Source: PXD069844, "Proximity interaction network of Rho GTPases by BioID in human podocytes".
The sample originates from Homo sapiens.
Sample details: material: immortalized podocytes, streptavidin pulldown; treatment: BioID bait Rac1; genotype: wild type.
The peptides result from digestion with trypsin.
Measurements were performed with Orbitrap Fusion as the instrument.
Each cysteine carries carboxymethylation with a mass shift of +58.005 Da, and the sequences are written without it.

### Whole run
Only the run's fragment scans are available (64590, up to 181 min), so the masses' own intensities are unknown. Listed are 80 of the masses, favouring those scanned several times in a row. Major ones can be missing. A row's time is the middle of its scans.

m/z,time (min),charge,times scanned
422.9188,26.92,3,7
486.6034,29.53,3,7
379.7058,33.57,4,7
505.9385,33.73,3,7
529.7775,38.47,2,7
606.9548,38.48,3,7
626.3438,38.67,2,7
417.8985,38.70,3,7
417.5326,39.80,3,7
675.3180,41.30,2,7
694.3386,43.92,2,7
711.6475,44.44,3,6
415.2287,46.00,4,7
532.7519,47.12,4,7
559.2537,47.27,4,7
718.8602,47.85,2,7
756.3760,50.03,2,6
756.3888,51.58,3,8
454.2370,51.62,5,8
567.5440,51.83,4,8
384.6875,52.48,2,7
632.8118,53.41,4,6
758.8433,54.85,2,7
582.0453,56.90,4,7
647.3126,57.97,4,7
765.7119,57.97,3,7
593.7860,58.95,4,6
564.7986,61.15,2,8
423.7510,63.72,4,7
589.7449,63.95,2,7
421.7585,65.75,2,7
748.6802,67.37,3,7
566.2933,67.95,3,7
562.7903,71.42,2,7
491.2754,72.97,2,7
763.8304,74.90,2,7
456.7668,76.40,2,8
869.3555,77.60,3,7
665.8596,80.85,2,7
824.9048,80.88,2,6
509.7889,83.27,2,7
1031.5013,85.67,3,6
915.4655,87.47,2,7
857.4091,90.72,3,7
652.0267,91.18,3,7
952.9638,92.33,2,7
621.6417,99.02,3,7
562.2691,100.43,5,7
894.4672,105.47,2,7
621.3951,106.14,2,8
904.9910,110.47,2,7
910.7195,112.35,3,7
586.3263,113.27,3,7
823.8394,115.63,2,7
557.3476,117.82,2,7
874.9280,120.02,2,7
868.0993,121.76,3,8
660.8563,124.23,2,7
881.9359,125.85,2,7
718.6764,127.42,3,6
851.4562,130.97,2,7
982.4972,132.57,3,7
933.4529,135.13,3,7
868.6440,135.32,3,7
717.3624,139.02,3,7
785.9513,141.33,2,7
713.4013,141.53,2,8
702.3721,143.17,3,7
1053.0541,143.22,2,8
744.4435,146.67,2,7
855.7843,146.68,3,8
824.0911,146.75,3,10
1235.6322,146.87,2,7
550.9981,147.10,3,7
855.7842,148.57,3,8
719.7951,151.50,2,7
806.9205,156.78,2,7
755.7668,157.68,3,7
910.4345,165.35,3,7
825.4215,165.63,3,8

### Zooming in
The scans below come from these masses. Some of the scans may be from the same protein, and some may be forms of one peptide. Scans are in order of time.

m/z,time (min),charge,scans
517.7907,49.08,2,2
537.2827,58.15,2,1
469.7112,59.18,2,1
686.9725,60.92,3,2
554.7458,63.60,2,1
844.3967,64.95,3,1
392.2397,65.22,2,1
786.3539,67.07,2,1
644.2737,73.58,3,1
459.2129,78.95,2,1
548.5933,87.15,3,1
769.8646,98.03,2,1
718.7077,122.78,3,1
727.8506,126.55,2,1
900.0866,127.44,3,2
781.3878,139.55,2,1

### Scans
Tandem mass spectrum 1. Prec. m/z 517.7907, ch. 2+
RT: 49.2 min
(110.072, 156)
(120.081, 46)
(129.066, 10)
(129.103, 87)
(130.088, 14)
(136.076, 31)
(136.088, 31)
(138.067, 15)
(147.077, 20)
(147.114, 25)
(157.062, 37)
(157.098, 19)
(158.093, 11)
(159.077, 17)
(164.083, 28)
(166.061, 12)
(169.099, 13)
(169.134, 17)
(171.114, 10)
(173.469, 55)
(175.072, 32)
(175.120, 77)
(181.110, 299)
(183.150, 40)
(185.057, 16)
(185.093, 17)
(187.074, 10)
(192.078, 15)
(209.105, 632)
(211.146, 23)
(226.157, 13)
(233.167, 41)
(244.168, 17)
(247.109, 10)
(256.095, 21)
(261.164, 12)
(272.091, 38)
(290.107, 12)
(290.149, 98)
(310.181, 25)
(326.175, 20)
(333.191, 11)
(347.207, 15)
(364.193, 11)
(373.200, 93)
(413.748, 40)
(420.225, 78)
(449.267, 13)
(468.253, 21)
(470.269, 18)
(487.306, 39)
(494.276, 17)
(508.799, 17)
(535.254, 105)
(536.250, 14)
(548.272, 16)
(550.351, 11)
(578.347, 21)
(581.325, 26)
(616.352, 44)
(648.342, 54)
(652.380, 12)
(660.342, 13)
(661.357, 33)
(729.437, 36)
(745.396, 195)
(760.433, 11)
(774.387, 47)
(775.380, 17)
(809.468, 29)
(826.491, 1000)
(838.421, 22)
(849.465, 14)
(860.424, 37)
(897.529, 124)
Possible peptides:
1. HAPIEQLAR	0.99
Protein: Protein numb homolog (NUMB, P49757)
Ion assignments: y1 (175.120), y4 (487.306), y5 (616.352), y6 (729.437), y7 (826.491), y7++ (413.748), y8 (897.529), y8++ (449.267), b2 (209.105), y1-NH3 (158.093), y7-NH3 (809.468), a2 (181.110), p-H2O++ (508.799), int(AP) (169.099), int(PI-CO) (183.150), int(PI) (211.146), int(PIEQ) (468.253), int(PIEQLA) (652.380), immonium H (110.072)

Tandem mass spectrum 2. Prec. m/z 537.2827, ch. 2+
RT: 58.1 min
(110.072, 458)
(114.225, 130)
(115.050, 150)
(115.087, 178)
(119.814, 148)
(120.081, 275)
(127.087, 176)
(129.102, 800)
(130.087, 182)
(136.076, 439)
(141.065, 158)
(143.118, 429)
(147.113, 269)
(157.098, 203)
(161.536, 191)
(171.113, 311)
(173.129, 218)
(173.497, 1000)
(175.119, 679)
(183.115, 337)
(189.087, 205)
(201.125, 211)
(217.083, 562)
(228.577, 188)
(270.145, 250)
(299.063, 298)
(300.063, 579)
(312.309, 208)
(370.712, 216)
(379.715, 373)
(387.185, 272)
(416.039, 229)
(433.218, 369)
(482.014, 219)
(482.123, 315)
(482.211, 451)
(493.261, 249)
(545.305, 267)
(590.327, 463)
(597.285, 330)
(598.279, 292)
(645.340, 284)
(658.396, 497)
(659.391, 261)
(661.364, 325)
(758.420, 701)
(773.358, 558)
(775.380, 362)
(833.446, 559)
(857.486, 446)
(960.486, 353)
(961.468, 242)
Possible peptides:
1. SEAQLQEIR	0.70
Protein: Nuclear pore complex protein Nup214 (NUP214, P35658), if the peptide is right
Ion assignments: y1 (175.119), y4 (545.305), y5 (658.396), y7 (857.486), b2 (217.083), a2 (189.087)

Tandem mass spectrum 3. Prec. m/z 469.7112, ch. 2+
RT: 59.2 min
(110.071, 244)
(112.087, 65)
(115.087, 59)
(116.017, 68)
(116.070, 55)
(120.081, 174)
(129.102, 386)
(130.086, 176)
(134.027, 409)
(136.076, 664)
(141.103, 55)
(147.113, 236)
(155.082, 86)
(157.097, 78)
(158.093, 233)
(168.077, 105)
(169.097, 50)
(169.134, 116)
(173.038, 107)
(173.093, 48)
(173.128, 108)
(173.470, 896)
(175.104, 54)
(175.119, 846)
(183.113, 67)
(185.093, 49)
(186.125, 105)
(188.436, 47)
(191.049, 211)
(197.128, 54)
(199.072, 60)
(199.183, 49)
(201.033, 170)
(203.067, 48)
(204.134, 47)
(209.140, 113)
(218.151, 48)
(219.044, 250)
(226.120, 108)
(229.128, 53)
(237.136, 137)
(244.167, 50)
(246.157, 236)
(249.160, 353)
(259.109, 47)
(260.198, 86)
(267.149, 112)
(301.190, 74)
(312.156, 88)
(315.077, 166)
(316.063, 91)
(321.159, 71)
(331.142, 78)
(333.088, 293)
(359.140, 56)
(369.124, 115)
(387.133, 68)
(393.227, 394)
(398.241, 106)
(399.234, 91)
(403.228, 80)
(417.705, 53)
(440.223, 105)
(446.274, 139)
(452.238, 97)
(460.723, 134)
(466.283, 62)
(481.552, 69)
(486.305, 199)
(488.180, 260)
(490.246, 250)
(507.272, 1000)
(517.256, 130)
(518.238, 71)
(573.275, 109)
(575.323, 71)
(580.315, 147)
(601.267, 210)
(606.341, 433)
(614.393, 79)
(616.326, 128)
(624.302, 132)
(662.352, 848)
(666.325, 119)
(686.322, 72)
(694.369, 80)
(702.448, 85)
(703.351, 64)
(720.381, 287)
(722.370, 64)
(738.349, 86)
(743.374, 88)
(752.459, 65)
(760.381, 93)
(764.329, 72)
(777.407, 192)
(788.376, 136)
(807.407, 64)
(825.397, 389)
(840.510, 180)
Possible peptides:
1. CGNVNFAR	0.99
Protein: Zinc finger Ran-binding domain-containing protein 2 (ZRANB2, O95218)
Ion assignments: y1 (175.119), y2 (246.157), y3 (393.227), y4 (507.272), y5 (606.341), y6 (720.381), y7 (777.407), b2 (219.044), b3 (333.088), y1-NH3 (158.093), y2-NH3 (229.128), y4-NH3 (490.246), y6-NH3 (703.351), y7-NH3 (760.381), b2-H2O (201.033), b3-H2O (315.077), b3-NH3 (316.063), a1 (134.027), a2 (191.049), immonium R-NH3 (112.087), immonium F (120.081)

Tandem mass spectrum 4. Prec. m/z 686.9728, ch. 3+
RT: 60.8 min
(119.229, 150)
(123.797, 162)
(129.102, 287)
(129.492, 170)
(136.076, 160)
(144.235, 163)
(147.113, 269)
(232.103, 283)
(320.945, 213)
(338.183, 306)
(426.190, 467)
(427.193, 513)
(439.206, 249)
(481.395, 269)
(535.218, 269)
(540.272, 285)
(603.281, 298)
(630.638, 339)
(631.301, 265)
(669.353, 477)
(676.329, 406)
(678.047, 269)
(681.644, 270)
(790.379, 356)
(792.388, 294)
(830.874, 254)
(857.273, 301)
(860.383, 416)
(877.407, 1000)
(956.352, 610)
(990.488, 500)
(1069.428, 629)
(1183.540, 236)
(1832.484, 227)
Possible peptides:
1. CGQEEHDVLLSNEEDRK	0.99
Protein: Testin (TES, Q9UGI8)
Ion assignments: y1 (147.113), y5 (676.329), y6 (790.379), y7 (877.407), y7++ (439.206), y8 (990.488), y13++ (792.388), b7 (857.273), b8 (956.352), b9 (1069.428), b9++ (535.218), y1-H2O (129.102), y7-NH3 (860.383)

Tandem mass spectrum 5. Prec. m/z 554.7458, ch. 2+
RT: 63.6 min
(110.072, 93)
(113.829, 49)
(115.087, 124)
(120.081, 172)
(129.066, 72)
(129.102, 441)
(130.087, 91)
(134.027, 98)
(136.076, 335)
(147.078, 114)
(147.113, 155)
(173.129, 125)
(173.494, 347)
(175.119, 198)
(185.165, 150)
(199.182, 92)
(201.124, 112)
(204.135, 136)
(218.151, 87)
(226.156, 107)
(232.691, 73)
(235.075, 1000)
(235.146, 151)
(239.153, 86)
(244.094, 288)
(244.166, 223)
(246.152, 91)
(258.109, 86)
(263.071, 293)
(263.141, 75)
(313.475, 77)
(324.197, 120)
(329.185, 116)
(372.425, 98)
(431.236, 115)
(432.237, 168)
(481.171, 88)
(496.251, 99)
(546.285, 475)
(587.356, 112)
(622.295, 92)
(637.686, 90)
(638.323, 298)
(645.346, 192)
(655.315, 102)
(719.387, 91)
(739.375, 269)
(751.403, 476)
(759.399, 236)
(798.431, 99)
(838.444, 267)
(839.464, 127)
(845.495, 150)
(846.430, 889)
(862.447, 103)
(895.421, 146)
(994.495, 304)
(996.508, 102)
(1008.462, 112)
Possible peptides:
1. TCSNVNWAR	0.99
Protein: Zinc finger Ran-binding domain-containing protein 2 (ZRANB2, O95218)
Ion assignments: y1 (175.119), y2 (246.152), y3 (432.237), y4 (546.285), y5 (645.346), y6 (759.399), y7 (846.430), b2 (263.071), a2 (235.075)

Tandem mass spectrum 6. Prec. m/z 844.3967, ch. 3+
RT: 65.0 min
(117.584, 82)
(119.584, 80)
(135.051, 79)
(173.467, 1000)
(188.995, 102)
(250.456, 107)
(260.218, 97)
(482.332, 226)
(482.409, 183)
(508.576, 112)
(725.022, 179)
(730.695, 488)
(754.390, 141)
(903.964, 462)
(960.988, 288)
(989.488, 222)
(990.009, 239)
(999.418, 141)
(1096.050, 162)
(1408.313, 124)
Possible peptides:
1. EPDPN[Deamidated]GGGPTTASGPPAAAEEAQRPR	0.60
Protein: Protein MTSS 1 (MTSS1, O43312), if the peptide is right
Ion assignments: y15++ (754.390), y18++ (903.964), y20++ (960.988), y21++ (989.488)

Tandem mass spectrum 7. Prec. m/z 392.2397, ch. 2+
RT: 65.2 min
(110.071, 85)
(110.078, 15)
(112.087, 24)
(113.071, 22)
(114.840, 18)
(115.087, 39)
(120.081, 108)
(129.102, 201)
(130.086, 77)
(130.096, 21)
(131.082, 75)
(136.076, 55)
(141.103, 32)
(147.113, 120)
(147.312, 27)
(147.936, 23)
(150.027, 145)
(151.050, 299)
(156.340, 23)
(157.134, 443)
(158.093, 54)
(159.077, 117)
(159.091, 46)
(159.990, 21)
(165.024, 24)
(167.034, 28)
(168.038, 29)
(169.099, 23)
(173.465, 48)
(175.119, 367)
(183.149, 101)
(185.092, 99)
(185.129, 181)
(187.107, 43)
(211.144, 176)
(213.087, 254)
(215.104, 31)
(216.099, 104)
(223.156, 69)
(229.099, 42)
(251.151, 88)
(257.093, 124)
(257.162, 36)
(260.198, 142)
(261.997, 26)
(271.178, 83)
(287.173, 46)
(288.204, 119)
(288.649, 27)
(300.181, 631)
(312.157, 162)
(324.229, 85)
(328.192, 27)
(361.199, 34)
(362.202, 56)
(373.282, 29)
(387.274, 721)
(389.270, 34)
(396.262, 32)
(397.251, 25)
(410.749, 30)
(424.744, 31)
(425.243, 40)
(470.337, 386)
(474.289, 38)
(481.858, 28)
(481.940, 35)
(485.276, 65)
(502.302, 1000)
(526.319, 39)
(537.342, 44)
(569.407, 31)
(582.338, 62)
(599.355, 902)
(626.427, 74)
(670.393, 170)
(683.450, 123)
Possible peptides:
1. IAPDVLR	0.95
Protein: AP-3 complex subunit beta-1 (AP3B1, O00203) (or a close relative)
Ion assignments: y1 (175.119), y2 (288.204), y3 (387.274), y4 (502.302), y5 (599.355), y5++ (300.181), y6 (670.393), b2 (185.129), y1-NH3 (158.093), y2-NH3 (271.178), y4-NH3 (485.276), a2 (157.134), int(AP-CO) (141.103), int(AP) (169.099), int(PD-CO) (185.092), int(DV-CO) (187.107), int(PD) (213.087), int(DV) (215.104), int(PDV) (312.157), int(PDVL) (425.243), immonium R-NH3 (112.087)
Likely co-fragmented peptide: TGGVPLIK/2 at m/z 392.75, with y1 (147.113), b2 (159.077), b3 (216.099), y2 (260.198), y3 (373.282), y4 (470.337), y5 (569.407), y6 (626.427), y7 (683.450)

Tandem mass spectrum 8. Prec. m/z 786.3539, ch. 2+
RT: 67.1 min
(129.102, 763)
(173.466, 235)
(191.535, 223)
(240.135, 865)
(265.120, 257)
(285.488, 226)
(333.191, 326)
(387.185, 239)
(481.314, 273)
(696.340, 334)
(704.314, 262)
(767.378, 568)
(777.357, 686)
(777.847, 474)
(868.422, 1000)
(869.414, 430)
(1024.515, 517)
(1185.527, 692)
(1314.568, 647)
Possible peptides:
1. EKECGVTATFDASR	0.99
Protein: Protein numb homolog (NUMB, P49757)
Ion assignments: y3 (333.191), y6 (696.340), y7 (767.378), y8 (868.422), y10 (1024.515), y11 (1185.527), y12 (1314.568), b3 (387.185), b2-H2O (240.135), p-H2O++ (777.357), p-NH3++ (777.847)

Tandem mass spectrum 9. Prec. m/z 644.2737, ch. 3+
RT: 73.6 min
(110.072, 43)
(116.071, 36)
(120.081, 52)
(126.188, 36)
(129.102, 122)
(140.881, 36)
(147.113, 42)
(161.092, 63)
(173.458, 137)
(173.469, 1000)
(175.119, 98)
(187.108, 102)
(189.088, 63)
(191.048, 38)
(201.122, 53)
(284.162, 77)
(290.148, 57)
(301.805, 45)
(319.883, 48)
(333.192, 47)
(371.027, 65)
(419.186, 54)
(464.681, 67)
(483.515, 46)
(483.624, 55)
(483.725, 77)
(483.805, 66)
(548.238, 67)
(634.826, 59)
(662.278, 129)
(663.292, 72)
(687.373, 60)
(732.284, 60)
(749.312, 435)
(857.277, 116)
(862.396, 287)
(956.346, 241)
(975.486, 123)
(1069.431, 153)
Compared with scan 4, this peptide measures about 128.10 Da lighter. The peaks in common include that scan's b7, b8 and b9. Moved by the same mass: scan 4's y5 to 548.238 (y4 here), y6 to 662.278 (y5 here), y7 to 749.312 (y6 here), y8 to 862.396 (y7 here).
Possible peptides:
1. CGQEEHDVLLSNEEDR	0.99
Protein: Testin (TES, Q9UGI8)
Ion assignments: y1 (175.119), y2 (290.148), y4 (548.238), y5 (662.278), y6 (749.312), y7 (862.396), y8 (975.486), b7 (857.277), b8 (956.346), b9 (1069.431), y6-NH3 (732.284), a2 (191.048), int(LS) (201.122), immonium H (110.072)

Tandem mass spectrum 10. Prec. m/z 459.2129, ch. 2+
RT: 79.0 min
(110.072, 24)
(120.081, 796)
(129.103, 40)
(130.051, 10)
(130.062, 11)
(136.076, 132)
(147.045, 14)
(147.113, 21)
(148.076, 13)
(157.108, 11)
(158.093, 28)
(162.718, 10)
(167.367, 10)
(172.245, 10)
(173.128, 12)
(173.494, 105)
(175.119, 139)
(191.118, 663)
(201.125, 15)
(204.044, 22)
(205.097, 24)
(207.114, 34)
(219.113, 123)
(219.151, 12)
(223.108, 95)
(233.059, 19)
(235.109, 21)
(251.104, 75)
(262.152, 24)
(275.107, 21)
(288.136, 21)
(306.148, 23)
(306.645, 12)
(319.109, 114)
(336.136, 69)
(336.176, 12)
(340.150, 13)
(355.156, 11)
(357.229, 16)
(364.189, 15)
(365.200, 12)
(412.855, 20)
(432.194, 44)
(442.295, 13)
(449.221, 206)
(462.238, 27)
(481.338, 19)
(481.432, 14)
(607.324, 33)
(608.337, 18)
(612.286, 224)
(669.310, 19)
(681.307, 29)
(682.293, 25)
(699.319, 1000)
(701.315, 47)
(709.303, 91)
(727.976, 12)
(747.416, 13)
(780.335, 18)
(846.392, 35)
Possible peptides:
1. AFSYICR	0.99
Protein: Protein numb homolog (NUMB, P49757) (or a close relative)
Ion assignments: y1 (175.119), y2 (336.136), y3 (449.221), y4 (612.286), y4++ (306.645), y5 (699.319), y6 (846.392), b2 (219.113), b3 (306.148), y1-H2O (157.108), y1-NH3 (158.093), y2-NH3 (319.109), y3-NH3 (432.194), y5-H2O (681.307), y5-NH3 (682.293), b3-H2O (288.136), a2 (191.118), int(FS-CO) (207.114), int(SY-CO) (223.108), int(FS) (235.109), int(SY) (251.104), int(IC) (275.107), int(SYI) (364.189), immonium F (120.081), immonium Y (136.076)

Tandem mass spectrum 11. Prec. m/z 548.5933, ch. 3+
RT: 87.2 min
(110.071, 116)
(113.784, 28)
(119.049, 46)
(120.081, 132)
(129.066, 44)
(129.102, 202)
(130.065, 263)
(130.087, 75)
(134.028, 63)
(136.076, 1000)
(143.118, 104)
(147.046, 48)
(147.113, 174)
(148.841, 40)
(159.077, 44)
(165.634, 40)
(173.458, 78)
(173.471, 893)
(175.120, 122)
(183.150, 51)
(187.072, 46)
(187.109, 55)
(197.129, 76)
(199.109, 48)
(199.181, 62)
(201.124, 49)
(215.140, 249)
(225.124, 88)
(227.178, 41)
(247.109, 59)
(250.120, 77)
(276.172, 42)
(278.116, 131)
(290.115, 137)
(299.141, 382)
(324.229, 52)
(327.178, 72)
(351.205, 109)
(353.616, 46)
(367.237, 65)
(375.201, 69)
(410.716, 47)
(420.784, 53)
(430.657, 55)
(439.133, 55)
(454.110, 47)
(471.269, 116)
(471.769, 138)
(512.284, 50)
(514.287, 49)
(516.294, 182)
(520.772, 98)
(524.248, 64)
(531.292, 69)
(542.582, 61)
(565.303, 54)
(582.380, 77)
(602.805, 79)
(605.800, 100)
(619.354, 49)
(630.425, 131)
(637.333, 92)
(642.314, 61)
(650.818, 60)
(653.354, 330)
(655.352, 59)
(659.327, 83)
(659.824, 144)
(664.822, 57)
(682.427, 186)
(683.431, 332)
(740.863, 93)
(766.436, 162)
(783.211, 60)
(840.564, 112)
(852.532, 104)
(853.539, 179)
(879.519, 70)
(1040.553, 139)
Possible peptides:
1. YYNYCLIHNVQR	0.99
Protein: Peptidyl-prolyl cis-trans isomerase-like 4 (PPIL4, Q8WUA2)
Ion assignments: y1 (175.120), y4 (516.294), y5 (653.354), y5++ (327.178), y6 (766.436), y7 (879.519), y8 (1040.553), y8++ (520.772), y10++ (659.327), y11++ (740.863), y6-NH3++ (375.201), y10-NH3++ (650.818), a2 (299.141), p-H2O+++ (542.582), int(NYC) (439.133), immonium H (110.071), immonium Y (136.076)

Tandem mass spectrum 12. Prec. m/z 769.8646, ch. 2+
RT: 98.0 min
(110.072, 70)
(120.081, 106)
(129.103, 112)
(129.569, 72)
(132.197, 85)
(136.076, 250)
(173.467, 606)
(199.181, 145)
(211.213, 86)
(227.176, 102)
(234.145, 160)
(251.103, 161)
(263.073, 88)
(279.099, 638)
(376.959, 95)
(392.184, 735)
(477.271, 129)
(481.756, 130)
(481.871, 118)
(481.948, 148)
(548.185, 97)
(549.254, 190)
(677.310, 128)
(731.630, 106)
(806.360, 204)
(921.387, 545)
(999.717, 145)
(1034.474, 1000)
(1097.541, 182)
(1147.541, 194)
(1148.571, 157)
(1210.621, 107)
Possible peptides:
1. YDLILDEQAEDSK	0.99
Protein: Peptidyl-prolyl cis-trans isomerase-like 4 (PPIL4, Q8WUA2)
Ion assignments: y2 (234.145), y5 (549.254), y6 (677.310), y7 (806.360), y8 (921.387), y9 (1034.474), y10 (1147.541), b2 (279.099), b3 (392.184), y1-H2O (129.103), a2 (251.103), int(LI-CO) (199.181), int(LI) (227.176), immonium Y (136.076)

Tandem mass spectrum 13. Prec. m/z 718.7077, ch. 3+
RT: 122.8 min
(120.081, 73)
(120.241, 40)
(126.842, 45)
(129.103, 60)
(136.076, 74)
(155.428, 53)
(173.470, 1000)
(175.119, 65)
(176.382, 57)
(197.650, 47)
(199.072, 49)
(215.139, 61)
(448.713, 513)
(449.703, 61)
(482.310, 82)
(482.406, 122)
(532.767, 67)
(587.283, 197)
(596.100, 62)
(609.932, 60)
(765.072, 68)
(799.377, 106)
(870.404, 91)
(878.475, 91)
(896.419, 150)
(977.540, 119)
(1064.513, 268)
Possible peptides:
1. TPTVPDLPGVLPAPPDGPEER	0.90
Protein: Protein MTSS 1 (MTSS1, O43312)
Ion assignments: y1 (175.119), y5 (587.283), y8 (896.419), y8++ (448.713), y10 (1064.513), b9 (878.475), b10 (977.540)

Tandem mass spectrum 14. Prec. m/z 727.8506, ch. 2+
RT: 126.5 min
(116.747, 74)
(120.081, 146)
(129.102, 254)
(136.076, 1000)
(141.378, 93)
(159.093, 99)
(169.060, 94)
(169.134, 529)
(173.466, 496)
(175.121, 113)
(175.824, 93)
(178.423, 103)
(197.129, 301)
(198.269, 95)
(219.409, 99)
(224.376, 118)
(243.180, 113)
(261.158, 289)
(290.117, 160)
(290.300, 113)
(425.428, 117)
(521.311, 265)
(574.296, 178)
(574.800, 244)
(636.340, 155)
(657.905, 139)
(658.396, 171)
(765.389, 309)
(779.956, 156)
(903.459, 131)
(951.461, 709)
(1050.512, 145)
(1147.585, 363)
Possible peptides:
1. GSYPVWEDFINK	0.99
Protein: Protein MTSS 1 (MTSS1, O43312)
Ion assignments: y2 (261.158), y4 (521.311), y5 (636.340), y6 (765.389), y7 (951.461), y9 (1147.585), y9++ (574.296), y1-H2O (129.102), b3-H2O (290.117), int(PV-CO) (169.134), int(PV) (197.129), immonium F (120.081), immonium Y (136.076), immonium W (159.093), y9++ 13C (574.800)

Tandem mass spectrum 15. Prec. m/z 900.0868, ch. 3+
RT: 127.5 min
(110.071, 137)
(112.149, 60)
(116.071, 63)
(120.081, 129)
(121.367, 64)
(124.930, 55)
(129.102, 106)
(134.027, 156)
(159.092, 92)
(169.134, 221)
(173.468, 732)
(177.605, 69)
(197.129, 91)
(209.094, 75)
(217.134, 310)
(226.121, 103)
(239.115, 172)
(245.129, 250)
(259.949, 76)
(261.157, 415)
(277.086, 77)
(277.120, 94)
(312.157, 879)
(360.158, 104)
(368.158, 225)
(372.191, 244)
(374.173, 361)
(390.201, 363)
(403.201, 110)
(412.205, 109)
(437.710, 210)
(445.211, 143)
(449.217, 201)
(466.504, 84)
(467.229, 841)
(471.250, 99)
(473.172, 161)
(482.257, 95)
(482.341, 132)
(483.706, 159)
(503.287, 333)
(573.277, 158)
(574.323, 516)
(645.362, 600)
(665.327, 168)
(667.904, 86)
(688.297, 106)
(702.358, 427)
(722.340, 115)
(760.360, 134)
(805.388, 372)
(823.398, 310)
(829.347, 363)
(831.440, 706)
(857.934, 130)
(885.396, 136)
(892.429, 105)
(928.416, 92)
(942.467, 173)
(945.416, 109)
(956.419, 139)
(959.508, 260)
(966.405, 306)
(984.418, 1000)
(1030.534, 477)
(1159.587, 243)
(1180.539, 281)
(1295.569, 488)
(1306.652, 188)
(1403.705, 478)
Possible peptides:
1. HTEVPTGTCPVDPFEAQWAALENK	0.99
Protein: Protein numb homolog (NUMB, P49757)
Ion assignments: y2 (261.157), y3 (390.201), y4 (503.287), y5 (574.323), y6 (645.362), y7 (831.440), y8 (959.508), y9 (1030.534), y10 (1159.587), y11 (1306.652), y12 (1403.705), y12++ (702.358), y15++ (857.934), b2 (239.115), b3 (368.158), b4 (467.229), b6 (665.327), b8 (823.398), b8++ (412.205), b9 (984.418), b11 (1180.539), b12 (1295.569), y1-H2O (129.102), y3-H2O (372.191), y8-NH3 (942.467), y8-H2O++ (471.250), b4-H2O (449.217), b8-H2O (805.388), b8-H2O++ (403.201), b9-H2O (966.405), b9-H2O++ (483.706), a9 (956.419), int(VP-CO) (169.134), int(VP) (197.129), int(PF-CO) (217.134), int(PF) (245.129), int(FE) (277.120), int(PVD) (312.157), int(DPF) (360.158), int(PFE) (374.173), int(PFEA) (445.211), int(CPVD) (473.172), immonium H (110.071), immonium F (120.081), immonium W (159.092)

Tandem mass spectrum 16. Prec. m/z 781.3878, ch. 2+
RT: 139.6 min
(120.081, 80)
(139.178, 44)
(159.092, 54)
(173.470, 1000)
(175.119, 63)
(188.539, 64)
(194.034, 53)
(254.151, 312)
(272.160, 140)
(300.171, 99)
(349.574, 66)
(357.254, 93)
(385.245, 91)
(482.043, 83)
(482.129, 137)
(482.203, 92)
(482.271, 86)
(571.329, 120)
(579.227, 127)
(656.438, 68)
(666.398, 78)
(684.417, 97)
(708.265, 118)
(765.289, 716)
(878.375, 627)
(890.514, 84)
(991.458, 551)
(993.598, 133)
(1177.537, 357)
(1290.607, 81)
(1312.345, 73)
Possible peptides:
1. ASILWLIGENCER	0.99
Protein: AP-3 complex subunit beta-1 (AP3B1, O00203)
Ion assignments: y1 (175.119), y4 (579.227), y5 (708.265), y6 (765.289), y7 (878.375), y8 (991.458), y9 (1177.537), y10 (1290.607), b3 (272.160), b4 (385.245), b5 (571.329), b6 (684.417), b3-H2O (254.151), b6-H2O (666.398), a4 (357.254), int(LW) (300.171), immonium W (159.092)

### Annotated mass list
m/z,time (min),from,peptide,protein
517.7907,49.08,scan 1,HAPIEQLAR,NUMB
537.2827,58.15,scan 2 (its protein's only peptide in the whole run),SEAQLQEIR (uncertain),"NUP214, if the peptide is right (rests on one peptide)"
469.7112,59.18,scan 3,CGNVNFAR,ZRANB2
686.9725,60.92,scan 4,CGQEEHDVLLSNEEDRK,TES
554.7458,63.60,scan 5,TCSNVNWAR,ZRANB2
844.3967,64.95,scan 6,EPDPN[Deamidated]GGGPTTASGPPAAAEEAQRPR (uncertain),"MTSS1, if the peptide is right"
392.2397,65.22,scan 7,IAPDVLR,AP3B1 (or a close relative)
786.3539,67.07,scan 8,EKECGVTATFDASR,NUMB
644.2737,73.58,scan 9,CGQEEHDVLLSNEEDR,TES
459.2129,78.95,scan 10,AFSYICR,NUMB (or a close relative)
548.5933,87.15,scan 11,YYNYCLIHNVQR,PPIL4
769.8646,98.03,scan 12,YDLILDEQAEDSK,PPIL4
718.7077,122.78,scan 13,TPTVPDLPGVLPAPPDGPEER,MTSS1
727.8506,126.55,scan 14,GSYPVWEDFINK,MTSS1
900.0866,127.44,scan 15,HTEVPTGTCPVDPFEAQWAALENK,NUMB
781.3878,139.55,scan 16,ASILWLIGENCER,AP3B1

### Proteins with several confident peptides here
- Scans 1, 8, 10 and 15: 4 peptides of Protein numb homolog (NUMB, P49757). These scans cover residues 126-132, 173-186, 265-273 and 603-626 of its 651 residues. 1 of the peptides could also come from a close relative.
- Scans 3 and 5: 2 peptides of Zinc finger Ran-binding domain-containing protein 2 (ZRANB2, O95218). These scans cover residues 20-27 and 73-81 of its 330 residues.
- Scans 4 and 9: 2 peptides of Testin (TES, Q9UGI8). These scans cover residues 46-62 of its 421 residues.
- Scans 7 and 16: 2 peptides of AP-3 complex subunit beta-1 (AP3B1, O00203). These scans cover residues 497-509 and 513-519 of its 1094 residues. 1 of the peptides could also come from a close relative.
- Scans 11 and 12: 2 peptides of Peptidyl-prolyl cis-trans isomerase-like 4 (PPIL4, Q8WUA2). These scans cover residues 36-47 and 363-375 of its 492 residues.
- Scans 13 and 14: 2 peptides of Protein MTSS 1 (MTSS1, O43312). These scans cover residues 25-36 and 620-640 of its 755 residues. Scan 6 may belong here too.